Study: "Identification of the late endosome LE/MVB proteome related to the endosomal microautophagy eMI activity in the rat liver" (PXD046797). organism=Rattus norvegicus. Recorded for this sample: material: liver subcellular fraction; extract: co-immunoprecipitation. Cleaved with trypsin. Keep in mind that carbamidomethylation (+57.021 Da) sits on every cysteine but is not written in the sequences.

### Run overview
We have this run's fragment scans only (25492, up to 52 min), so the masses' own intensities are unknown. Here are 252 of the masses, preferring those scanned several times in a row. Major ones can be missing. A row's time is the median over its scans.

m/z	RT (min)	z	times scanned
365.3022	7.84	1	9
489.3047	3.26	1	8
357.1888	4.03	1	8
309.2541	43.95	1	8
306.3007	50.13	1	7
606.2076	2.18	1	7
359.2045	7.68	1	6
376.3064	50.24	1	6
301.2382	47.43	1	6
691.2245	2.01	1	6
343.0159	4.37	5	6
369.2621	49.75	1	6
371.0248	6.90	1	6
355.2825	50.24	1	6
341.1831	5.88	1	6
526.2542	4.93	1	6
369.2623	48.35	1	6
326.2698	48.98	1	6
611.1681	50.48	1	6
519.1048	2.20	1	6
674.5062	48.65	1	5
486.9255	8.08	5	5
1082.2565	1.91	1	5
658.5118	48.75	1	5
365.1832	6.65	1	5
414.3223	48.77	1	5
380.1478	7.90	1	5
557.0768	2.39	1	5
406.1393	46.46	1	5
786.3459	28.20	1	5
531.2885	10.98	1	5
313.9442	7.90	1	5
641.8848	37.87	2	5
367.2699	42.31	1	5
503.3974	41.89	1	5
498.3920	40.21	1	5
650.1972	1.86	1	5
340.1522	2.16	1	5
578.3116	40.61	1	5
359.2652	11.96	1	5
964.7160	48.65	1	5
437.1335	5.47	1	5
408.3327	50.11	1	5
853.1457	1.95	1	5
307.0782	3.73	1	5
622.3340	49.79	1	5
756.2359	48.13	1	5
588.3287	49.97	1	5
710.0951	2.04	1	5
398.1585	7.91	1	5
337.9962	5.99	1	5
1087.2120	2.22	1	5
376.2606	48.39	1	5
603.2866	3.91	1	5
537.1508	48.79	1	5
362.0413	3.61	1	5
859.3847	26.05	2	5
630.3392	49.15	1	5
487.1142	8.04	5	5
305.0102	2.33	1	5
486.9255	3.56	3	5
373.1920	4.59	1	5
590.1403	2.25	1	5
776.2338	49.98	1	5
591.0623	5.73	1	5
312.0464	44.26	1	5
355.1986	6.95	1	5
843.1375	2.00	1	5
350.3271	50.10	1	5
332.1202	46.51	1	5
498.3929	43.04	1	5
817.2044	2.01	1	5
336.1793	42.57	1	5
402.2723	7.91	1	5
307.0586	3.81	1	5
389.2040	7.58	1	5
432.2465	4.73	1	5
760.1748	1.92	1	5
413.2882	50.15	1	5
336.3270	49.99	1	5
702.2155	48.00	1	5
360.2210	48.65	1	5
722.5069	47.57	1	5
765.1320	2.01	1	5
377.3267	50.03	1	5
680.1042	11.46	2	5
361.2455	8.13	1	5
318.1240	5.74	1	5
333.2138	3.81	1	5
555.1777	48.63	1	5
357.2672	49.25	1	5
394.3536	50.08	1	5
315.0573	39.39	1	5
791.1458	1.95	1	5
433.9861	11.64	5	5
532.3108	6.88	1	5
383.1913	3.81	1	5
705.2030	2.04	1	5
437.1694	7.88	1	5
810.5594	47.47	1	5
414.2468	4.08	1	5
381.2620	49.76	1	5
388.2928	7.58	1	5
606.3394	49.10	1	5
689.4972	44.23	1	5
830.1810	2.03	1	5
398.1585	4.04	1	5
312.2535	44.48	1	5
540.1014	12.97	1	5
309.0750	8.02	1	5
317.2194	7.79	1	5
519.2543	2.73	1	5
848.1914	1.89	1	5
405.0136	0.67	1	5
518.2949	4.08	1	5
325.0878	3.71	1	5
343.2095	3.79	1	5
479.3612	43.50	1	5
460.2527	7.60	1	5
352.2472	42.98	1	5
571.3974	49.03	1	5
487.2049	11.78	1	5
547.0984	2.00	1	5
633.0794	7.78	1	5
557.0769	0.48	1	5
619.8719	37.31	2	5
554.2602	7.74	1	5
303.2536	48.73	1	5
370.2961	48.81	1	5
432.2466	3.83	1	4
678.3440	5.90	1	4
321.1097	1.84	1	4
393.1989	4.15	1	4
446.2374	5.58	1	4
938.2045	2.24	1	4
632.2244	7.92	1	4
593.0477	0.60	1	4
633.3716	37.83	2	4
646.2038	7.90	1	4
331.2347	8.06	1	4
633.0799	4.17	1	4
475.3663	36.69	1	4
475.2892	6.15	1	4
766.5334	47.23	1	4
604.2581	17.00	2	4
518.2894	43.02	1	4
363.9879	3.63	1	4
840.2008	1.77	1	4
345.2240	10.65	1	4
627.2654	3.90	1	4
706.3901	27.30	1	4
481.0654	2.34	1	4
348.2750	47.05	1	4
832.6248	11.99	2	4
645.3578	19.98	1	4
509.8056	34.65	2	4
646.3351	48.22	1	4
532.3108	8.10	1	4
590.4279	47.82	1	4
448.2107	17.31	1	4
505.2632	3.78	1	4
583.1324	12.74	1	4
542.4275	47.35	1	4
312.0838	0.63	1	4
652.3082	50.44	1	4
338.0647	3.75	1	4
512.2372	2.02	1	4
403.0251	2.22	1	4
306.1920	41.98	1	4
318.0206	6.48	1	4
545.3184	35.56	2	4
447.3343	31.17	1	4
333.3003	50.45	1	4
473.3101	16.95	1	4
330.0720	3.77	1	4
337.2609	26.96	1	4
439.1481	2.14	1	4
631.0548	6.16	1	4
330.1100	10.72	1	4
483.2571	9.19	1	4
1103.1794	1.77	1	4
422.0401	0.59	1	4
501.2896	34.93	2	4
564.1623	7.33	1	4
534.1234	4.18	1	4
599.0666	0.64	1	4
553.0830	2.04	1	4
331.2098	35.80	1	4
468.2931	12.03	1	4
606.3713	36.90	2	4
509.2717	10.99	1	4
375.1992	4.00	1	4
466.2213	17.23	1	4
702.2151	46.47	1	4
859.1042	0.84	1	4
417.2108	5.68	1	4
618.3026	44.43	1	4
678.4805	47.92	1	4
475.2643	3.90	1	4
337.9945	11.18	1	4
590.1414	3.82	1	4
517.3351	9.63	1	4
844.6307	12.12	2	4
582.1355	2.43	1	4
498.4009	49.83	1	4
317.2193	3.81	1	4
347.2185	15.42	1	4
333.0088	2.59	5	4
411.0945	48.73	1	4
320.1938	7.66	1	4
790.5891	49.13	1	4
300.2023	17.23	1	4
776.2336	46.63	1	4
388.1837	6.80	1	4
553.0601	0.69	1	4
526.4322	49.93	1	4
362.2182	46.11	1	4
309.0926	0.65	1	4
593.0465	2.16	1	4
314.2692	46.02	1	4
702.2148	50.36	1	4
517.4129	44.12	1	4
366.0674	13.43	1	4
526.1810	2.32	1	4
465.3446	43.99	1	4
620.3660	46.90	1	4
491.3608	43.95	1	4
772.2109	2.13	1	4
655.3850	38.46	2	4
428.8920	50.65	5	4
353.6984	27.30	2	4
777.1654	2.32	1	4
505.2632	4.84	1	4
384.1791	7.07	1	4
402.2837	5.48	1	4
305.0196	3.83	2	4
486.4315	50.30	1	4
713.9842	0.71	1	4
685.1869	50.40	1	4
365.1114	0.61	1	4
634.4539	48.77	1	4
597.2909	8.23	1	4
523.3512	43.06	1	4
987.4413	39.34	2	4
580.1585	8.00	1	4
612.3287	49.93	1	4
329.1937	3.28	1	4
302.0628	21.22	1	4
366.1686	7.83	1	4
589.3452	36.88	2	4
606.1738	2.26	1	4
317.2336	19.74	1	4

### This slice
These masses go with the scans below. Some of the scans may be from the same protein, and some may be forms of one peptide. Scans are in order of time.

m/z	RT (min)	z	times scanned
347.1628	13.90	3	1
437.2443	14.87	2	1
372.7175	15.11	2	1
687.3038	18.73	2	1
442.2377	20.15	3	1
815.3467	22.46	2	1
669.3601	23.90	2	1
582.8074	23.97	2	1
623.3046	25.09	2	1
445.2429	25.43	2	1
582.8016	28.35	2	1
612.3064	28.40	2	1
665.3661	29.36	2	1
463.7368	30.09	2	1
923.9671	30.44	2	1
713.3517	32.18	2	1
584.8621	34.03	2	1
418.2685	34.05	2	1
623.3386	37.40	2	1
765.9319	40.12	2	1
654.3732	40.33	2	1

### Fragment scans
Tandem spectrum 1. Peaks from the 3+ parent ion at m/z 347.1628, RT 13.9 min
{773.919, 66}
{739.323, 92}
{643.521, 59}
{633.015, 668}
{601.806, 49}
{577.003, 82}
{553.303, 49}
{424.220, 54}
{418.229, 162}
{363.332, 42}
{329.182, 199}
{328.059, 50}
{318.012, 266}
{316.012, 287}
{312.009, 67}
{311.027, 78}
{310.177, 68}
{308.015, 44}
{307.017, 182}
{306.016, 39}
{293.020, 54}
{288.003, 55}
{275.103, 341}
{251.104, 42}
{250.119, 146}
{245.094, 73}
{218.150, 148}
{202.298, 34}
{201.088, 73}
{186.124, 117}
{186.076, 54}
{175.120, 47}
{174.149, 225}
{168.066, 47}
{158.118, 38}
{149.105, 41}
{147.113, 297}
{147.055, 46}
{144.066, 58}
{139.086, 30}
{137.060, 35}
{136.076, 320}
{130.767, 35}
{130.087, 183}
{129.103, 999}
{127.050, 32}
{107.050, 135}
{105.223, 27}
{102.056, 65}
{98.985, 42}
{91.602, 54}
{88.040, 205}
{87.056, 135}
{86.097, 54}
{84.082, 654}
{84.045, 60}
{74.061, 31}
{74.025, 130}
Peak assignments: y1 +K at 147.113, y1(2+) at 74.061, y2 +A at 218.150, y4 +AE at 418.229, b2 +SY at 251.104, y1-H2O at 129.103, y1-NH3 at 130.087, y3-H2O at 329.182, Imm-E-H2O at 84.045, Imm-K-NH3 at 84.082, Imm-N at 87.056, Imm-E at 102.056, Imm-Y at 136.076
Sequence: SYENQAEAK, 0.95

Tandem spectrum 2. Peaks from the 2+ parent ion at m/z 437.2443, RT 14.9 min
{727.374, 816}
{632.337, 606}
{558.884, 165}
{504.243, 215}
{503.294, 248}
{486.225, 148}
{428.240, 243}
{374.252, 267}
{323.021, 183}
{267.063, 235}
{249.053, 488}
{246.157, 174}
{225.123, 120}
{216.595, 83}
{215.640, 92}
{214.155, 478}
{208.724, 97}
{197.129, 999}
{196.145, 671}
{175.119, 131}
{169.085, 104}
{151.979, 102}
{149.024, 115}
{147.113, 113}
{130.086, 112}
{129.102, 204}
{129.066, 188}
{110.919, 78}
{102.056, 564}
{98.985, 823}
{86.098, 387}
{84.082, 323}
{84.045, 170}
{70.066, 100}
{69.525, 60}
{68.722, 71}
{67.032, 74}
Peak assignments: y1 +K at 147.113, y3 +AR at 374.252, y4 +E at 503.294, y5 +E at 632.337, b6 at 727.374, y1-H2O at 129.102, y1-NH3 at 130.086, b2-NH3 at 225.123, a2 at 214.155, prec-H2O(2+) at 428.240, Imm-E-H2O at 84.045, Imm-K-NH3 at 84.082, Imm-L/I at 86.098, Imm-E at 102.056
Sequence: QIEEARK, 0.95

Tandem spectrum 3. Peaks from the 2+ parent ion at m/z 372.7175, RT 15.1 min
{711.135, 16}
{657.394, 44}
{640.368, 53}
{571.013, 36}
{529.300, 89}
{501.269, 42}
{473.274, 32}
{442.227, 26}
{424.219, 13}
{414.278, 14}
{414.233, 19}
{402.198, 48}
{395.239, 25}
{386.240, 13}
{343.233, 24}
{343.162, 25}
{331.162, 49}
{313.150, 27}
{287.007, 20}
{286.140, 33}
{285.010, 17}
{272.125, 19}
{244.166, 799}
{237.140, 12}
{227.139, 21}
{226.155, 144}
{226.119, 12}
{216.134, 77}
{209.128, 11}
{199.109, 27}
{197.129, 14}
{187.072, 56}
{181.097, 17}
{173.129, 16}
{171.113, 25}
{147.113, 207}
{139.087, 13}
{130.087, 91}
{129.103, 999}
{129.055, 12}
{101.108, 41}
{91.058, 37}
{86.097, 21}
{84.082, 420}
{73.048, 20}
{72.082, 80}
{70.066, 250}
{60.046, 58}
Peak assignments: y1 +K at 147.113, y2 +P at 244.166, y3 +V at 343.233, y5 +DA at 529.300, y6 +K at 657.394, b2 +SK at 216.134, b3 +D at 331.162, b4 +A at 402.198, b5 +V at 501.269, y1-H2O at 129.103, y1-NH3 at 130.087, y2-H2O at 226.155, y2-NH3 at 227.139, y6-NH3 at 640.368, b2-NH3 at 199.109, b3-H2O at 313.150, a1 at 60.046, a5 at 473.274, AV internal at 171.113, DA internal at 187.072, VP internal at 197.129, DAV internal at 286.140, KDAV internal at 414.233, Imm-P at 70.066, Imm-V at 72.082, Imm-K-NH3 at 84.082, Imm-K at 101.108
Sequence: SKDAVPK, 0.99

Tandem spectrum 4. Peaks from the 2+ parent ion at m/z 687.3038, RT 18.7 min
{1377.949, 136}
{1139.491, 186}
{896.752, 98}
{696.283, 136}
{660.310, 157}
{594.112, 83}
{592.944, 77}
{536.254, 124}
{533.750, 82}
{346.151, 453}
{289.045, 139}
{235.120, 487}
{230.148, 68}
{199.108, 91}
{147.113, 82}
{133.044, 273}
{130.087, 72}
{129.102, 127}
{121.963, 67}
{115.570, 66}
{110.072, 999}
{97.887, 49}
Peak assignments: y1 +K at 147.113, y4 +CQT at 536.254, y5 +C at 696.283, y9 at 1139.491, b2 +HP at 235.120, y1-H2O at 129.102, y1-NH3 at 130.087, y2-H2O at 230.148, b3-H2O at 346.151, b6-H2O at 660.310, Imm-H at 110.072, Imm-C(cam) at 133.044
Sequence: HPESNLCCQTK, 0.90

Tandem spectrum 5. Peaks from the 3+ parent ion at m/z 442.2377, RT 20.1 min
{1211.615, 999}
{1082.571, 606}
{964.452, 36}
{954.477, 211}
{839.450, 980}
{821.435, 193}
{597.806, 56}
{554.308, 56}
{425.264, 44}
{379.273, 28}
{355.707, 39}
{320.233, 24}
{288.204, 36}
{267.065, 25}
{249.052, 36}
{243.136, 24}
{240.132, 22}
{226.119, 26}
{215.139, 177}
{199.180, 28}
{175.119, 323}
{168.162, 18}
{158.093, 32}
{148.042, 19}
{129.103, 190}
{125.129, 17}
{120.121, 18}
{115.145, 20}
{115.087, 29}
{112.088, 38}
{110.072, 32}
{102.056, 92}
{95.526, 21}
Peak assignments: y1 +R at 175.119, y2 +L at 288.204, y3 +H at 425.264, y4 +E at 554.308, y5(2+) +R at 355.707, y6 +E at 839.450, y7 +D at 954.477, y8 +K at 1082.571, y9 +E at 1211.615, b2 +LE at 243.136, y1-NH3 at 158.093, y6-H2O at 821.435, a2 at 215.139, Imm-E at 102.056, Imm-H at 110.072, Imm-R-NH3 at 112.088
Sequence: LEKDEREHLR, 0.99

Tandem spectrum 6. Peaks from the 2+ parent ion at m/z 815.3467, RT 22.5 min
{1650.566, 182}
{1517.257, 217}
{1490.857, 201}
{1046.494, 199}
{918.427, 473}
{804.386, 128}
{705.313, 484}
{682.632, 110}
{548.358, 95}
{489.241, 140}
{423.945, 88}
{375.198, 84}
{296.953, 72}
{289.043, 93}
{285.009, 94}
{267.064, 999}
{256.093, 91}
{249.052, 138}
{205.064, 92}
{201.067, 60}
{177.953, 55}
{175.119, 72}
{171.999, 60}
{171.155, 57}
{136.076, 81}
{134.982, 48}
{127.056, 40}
Peak assignments: y1 +R at 175.119, y3 +AE at 375.198, y4 +N at 489.241, y6 +SE at 705.313, y7 +V at 804.386, y8 +N at 918.427, y9 +Q at 1046.494, b2 +M[+15.9949]G at 205.064, b3-CH4SO at 256.093, Imm-Y at 136.076
Sequence: M[+15.9949]GDTYQNVSENAER, 0.99

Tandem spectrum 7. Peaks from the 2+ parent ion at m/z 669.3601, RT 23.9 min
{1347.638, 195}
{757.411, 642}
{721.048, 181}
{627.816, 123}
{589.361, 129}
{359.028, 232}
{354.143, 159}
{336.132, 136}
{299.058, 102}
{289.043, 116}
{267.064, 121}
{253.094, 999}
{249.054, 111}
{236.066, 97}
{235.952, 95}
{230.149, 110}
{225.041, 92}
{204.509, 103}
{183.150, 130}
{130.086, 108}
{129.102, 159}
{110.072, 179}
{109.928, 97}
Peak assignments: y7 at 757.411, b2 +DH at 253.094, b3 +T at 354.143, y1-H2O at 129.102, y1-NH3 at 130.086, b3-H2O at 336.132, TK internal at 230.149, Imm-H at 110.072
Sequence: DHTKVPIEEAAK, 0.90

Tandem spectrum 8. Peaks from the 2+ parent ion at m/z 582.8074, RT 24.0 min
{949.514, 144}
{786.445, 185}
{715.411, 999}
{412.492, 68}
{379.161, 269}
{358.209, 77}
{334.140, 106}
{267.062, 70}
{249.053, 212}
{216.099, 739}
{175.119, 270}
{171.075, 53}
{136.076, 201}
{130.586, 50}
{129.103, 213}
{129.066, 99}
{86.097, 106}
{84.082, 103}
Peak assignments: y1 +R at 175.119, y6 at 715.411, y6(2+) at 358.209, y7 +A at 786.445, y8 +Y at 949.514, b2 +TN at 216.099, b3 +Y at 379.161, Imm-K-NH3 at 84.082, Imm-L/I at 86.097, Imm-Y at 136.076
Sequence: TNYAPSIKDR, 0.90

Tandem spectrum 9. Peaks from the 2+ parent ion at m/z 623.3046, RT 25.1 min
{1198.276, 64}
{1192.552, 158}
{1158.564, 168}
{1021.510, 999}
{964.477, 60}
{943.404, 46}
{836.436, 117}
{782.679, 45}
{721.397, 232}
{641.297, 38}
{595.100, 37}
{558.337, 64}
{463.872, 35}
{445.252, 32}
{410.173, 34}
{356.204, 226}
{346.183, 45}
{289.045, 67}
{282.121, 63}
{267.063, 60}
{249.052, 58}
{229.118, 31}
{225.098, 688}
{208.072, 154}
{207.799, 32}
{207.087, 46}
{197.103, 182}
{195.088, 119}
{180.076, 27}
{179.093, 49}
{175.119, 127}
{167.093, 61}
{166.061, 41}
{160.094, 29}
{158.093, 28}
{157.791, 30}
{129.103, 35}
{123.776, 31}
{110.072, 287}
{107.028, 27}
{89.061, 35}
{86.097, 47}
Peak assignments: y1 +R at 175.119, y3 +GN at 346.183, y4 +V at 445.252, y5 +L at 558.337, y6 +Y at 721.397, y7 +D at 836.436, y8 +Q at 964.477, y9 +G at 1021.510, y10 +H at 1158.564, b2 +SH at 225.098, b3 +G at 282.121, b4 +Q at 410.173, y1-NH3 at 158.093, b2-H2O at 207.087, a2 at 197.103, HG-CO internal at 167.093, HG internal at 195.088, Imm-L/I at 86.097, Imm-H at 110.072
Sequence: SHGQDYLVGNR, 0.99

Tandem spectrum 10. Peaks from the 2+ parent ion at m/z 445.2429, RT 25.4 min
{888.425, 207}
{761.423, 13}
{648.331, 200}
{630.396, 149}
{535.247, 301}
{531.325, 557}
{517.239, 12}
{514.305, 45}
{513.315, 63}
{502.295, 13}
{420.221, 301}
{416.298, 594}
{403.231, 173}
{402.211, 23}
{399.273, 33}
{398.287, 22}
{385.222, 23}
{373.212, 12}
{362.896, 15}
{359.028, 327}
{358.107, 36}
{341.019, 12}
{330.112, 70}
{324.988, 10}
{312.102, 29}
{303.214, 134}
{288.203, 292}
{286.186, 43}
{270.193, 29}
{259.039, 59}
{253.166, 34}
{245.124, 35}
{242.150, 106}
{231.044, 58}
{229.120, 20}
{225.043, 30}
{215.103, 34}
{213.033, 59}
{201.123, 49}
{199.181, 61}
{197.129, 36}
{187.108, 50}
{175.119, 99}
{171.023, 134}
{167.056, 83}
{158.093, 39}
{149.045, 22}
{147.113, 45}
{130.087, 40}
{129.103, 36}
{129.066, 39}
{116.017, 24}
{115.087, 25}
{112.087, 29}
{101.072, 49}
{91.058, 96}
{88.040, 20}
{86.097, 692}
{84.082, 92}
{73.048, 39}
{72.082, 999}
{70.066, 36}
Peak assignments: y1 +R at 175.119, y4 +GTS at 420.221, y5 +D at 535.247, y6 +L at 648.331, y7 +L at 761.423, b2 +GA at 129.066, b3 +L at 242.150, y1-NH3 at 158.093, y2-NH3 at 245.124, y4-H2O at 402.211, y5-H2O at 517.239, a2 at 101.072, Imm-L/I at 86.097, Imm-D at 88.040, Imm-R-NH3 at 112.087
Sequence: GALLDGTSR, 0.99

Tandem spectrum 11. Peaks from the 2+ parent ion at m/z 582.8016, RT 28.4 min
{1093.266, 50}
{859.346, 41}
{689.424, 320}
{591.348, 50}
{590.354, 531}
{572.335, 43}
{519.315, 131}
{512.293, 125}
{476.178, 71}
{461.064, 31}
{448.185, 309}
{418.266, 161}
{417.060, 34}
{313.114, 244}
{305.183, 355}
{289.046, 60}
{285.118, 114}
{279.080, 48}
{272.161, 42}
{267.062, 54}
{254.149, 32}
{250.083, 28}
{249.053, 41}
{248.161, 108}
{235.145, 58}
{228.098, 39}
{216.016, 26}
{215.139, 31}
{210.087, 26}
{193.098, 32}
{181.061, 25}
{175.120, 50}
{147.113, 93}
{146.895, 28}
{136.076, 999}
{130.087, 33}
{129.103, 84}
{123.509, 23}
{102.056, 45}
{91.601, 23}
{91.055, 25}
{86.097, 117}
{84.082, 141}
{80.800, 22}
Peak assignments: y1 +K at 147.113, y2 +T at 248.161, y3 +G at 305.183, y4 +I at 418.266, y5 +T at 519.315, y6 +A at 590.354, y7 +V at 689.424, b4 at 313.114, b5 +Y at 476.178, y1-H2O at 129.103, y1-NH3 at 130.087, y6-H2O at 572.335, b2-H2O at 181.061, a3 at 228.098, a4 at 285.118, a5 at 448.185, TI internal at 215.139, VAT-H2O internal at 254.149, VAT internal at 272.161, Imm-K-NH3 at 84.082, Imm-L/I at 86.097, Imm-Y at 136.076
Sequence: [-17.0265]-QSGGYVATIGTK, 0.99

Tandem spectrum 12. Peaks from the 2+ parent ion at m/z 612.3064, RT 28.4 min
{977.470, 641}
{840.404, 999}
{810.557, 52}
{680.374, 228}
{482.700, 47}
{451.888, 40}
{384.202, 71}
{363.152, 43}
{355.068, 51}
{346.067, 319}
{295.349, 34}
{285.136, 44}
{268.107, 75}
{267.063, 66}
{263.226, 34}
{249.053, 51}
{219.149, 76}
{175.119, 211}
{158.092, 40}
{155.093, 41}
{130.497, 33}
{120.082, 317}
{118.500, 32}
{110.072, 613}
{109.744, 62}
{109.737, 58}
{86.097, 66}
Peak assignments: y1 +R at 175.119, y5 at 680.374, y6 +C at 840.404, y7 +H at 977.470, b3 +VFH at 384.202, y1-NH3 at 158.092, a2 at 219.149, FH internal at 285.136, Imm-L/I at 86.097, Imm-H at 110.072, Imm-F at 120.082
Sequence: VFHCTQYIR, 0.99

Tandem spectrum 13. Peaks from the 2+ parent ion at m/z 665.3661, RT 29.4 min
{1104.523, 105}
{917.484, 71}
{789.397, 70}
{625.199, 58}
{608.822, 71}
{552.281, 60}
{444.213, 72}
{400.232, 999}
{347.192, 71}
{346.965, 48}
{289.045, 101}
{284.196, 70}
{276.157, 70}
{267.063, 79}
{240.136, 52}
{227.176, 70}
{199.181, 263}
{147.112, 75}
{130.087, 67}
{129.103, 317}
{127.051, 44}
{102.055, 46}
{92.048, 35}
Peak assignments: y1 +K at 147.112, y2 +E at 276.157, y3 +A at 347.192, y7 at 789.397, y8 +K at 917.484, y10(2+) +GE at 552.281, y11(2+) +L at 608.822, b2 +LL at 227.176, b3 +G at 284.196, y1-H2O at 129.103, y1-NH3 at 130.087, a2 at 199.181, Imm-E at 102.055
Sequence: LLGEKEAELAEK, 0.99

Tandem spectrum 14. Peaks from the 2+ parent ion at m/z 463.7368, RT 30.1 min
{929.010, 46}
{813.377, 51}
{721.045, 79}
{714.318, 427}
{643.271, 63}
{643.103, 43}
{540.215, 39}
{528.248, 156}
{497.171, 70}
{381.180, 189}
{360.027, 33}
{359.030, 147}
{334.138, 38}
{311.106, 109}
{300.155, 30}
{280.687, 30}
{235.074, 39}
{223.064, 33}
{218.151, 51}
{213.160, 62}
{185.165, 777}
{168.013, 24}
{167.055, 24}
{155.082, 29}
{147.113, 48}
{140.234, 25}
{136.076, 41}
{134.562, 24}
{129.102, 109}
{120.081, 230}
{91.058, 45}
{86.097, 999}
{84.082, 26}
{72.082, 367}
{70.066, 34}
Peak assignments: y1 +K at 147.113, y2 +A at 218.151, y6 at 714.318, y7 +V at 813.377, b2 +LV at 213.160, y1-H2O at 129.102, a2 at 185.165, SDYM internal at 497.171, Imm-V at 72.082, Imm-K-NH3 at 84.082, Imm-L/I at 86.097, Imm-Y at 136.076
Sequence: LVSDYMAK, 0.95

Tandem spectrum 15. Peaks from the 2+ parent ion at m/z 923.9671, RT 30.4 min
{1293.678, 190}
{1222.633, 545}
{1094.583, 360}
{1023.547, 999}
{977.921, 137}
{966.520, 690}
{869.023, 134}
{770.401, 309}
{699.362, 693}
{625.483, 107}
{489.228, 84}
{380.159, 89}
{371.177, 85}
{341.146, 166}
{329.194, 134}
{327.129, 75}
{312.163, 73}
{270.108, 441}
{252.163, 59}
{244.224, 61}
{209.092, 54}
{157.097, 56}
Peak assignments: y3 +PGR at 329.194, y4 +C at 489.228, y6 +PL at 699.362, y7 +A at 770.401, y9 +PV at 966.520, y10 +G at 1023.547, y11 +A at 1094.583, y13 +GA at 1222.633, y14 +A at 1293.678, b2 +VG at 157.097, y3-NH3 at 312.163, PGD internal at 270.108, PGDA internal at 341.146, PLC internal at 371.177
Sequence: VGQPGDAGAAGPVAPLCPGR, 0.99

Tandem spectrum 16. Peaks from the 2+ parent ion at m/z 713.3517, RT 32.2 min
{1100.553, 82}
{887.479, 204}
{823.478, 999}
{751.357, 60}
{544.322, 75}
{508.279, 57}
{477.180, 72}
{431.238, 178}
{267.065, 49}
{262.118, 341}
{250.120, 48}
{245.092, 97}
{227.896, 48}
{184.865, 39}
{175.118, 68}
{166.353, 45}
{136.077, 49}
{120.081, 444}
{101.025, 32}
Peak assignments: y1 +R at 175.118, y4 +GAQ at 431.238, y5 +L at 544.322, y8 +PM[+15.9949]V at 887.479, b2 +FN at 262.118, y8-CH4SO at 823.478, b2-NH3 at 245.092, Imm-F at 120.081, Imm-Y at 136.077
Sequence: FNNYPM[+15.9949]VLGAQR, 0.90

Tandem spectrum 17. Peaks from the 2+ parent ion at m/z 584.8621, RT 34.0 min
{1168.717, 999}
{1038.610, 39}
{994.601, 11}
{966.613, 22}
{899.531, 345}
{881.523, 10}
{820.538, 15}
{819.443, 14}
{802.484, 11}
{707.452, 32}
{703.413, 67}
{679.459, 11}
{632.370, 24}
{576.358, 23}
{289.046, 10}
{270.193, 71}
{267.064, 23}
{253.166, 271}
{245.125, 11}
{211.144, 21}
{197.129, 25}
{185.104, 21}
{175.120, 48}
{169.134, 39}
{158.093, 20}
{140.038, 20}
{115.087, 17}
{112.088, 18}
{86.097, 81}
Peak assignments: y1 +R at 175.120, y6 at 632.370, y7 +A at 703.413, y8 +V at 802.484, y9 +P at 899.531, b2 +LR at 270.193, b7 at 707.452, b8 +L at 820.538, b10 +SS at 994.601, y1-NH3 at 158.093, y2-NH3 at 245.125, y9-H2O at 881.523, y10-NH3 at 1038.610, b2-NH3 at 253.166, a7 at 679.459, a10 at 966.613, prec-NH3(2+) at 576.358, prec at 1168.717, PV-CO internal at 169.134, PV internal at 197.129, Imm-L/I at 86.097, Imm-R-NH3 at 112.088
Sequence: LRPVAGLLSSR, 0.99

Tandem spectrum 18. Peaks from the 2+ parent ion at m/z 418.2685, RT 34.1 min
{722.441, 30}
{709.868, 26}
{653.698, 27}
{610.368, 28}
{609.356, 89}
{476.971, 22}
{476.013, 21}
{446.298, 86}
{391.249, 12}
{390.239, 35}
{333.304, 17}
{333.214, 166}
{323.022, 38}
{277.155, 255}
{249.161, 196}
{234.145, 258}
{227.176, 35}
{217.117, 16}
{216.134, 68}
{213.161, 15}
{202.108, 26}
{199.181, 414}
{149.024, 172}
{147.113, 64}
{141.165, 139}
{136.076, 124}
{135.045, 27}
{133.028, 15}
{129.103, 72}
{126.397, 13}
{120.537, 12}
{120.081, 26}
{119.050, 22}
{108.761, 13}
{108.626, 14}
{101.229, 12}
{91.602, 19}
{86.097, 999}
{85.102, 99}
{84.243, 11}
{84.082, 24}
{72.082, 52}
Peak assignments: y1 +K at 147.113, y2 +S at 234.145, y3 +V at 333.214, y4 +L at 446.298, y5 +Y at 609.356, y6 +I at 722.441, b2 +LI at 227.176, b3 +Y at 390.239, y1-H2O at 129.103, y2-H2O at 216.134, y2-NH3 at 217.117, a2 at 199.181, LV internal at 213.161, IY-CO internal at 249.161, IY internal at 277.155, Imm-V at 72.082, Imm-K-NH3 at 84.082, Imm-L/I at 86.097, Imm-Y at 136.076
Sequence: LIYLVSK, 0.99

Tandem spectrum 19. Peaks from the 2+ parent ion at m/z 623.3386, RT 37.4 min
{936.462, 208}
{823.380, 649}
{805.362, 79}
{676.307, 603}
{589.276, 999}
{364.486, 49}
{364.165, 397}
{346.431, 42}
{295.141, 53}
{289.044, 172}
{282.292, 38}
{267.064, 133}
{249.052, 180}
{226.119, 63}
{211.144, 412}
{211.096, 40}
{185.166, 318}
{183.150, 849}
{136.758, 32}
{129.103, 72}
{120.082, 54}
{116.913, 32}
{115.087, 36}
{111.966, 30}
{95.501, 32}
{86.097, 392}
Peak assignments: y3 +CGK at 364.165, y5 +PQ at 589.276, y5(2+) at 295.141, y6 +S at 676.307, y7 +F at 823.380, y8 +L at 936.462, y1-H2O at 129.103, y7-H2O at 805.362, a2 at 185.166, IP-CO internal at 183.150, IP internal at 211.144, PQ internal at 226.119, Imm-L/I at 86.097, Imm-F at 120.082
Sequence: VIPLFSPQCGK, 0.99

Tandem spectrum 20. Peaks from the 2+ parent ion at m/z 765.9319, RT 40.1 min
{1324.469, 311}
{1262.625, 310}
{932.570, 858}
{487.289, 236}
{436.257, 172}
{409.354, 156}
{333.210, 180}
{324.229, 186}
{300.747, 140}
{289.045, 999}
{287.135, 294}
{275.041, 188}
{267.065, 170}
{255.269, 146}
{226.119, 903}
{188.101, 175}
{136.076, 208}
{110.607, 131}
Peak assignments: y3 +VSK at 333.210, y8 at 932.570, b3 +TGQ at 287.135, PLI internal at 324.229, PQPL internal at 436.257, PLIY internal at 487.289, Imm-Y at 136.076
Sequence: TGQSPQPLIYLVSK, 0.60

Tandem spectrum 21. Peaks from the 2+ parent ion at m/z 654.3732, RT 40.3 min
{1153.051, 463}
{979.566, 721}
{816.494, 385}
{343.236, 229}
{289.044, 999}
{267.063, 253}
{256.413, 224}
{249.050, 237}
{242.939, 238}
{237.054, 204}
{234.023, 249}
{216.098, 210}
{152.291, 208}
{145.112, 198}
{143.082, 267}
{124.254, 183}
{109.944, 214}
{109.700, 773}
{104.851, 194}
Peak assignments: y7 at 816.494, y8 +Y at 979.566, b2 +NT at 216.098
Sequence: NTLYLQLSSLR, 0.90

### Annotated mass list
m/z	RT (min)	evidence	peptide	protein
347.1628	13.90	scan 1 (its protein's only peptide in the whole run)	SYENQAEAK	Zfhx4 (rests on one peptide)
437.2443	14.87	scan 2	QIEEARK	Gsta1 (or a close relative)
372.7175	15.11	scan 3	SKDAVPK	Adh1
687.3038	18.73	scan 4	HPESNLCCQTK	Adh1
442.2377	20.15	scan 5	LEKDEREHLR	Trim21
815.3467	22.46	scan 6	M[+15.9949]GDTYQNVSENAER	Trim21
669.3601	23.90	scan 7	DHTKVPIEEAAK	Trim21
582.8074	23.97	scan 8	TNYAPSIKDR	Ig-like domain-containing protein (A0ABK0M5Q7)
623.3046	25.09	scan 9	SHGQDYLVGNR	Gsta1 (or a close relative)
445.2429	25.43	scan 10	GALLDGTSR	Adh1
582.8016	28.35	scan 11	[-17.0265]-QSGGYVATIGTK	Rgn
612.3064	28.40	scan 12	VFHCTQYIR	Pah
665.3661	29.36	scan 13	LLGEKEAELAEK	Trim21
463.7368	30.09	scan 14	LVSDYMAK	a variant or close relative of Adh1
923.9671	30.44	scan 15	VGQPGDAGAAGPVAPLCPGR	Ahsg
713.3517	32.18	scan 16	FNNYPM[+15.9949]VLGAQR	Trim21
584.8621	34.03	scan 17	LRPVAGLLSSR	Pah
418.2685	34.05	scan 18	LIYLVSK	Ig-like domain-containing protein (M0RDZ5)
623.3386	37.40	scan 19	VIPLFSPQCGK	Adh1
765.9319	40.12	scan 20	TGQSPQPLIYLVSK (uncertain)	Ig-like domain-containing protein (M0RDZ5), if the peptide is right
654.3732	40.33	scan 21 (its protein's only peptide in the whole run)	NTLYLQLSSLR	Immunoglobulin V-set domain-containing protein (A0ABK0M0U9) (rests on one peptide)

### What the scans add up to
- Scans 2 and 9: 2 peptides of Glutathione S-transferase alpha-1 (Gsta1, P00502). These scans cover residues 142-152 and 212-218 of its 222 residues. Each could also come from a close relative.
- Scans 3, 4, 10, 14 and 19: 5 peptides of Alcohol dehydrogenase 1 (Adh1, P06757) or of its close relatives.
- Scans 5, 6, 7, 13 and 16: 5 peptides of E3 ubiquitin-protein ligase TRIM21 (Trim21, D4ACF2). These scans cover residues 126-137, 213-234 and 324-349 of its 480 residues.
- Scans 12 and 17: 2 peptides of Phenylalanine-4-hydroxylase (Pah, P04176). These scans cover residues 242-252 and 262-270 of its 453 residues.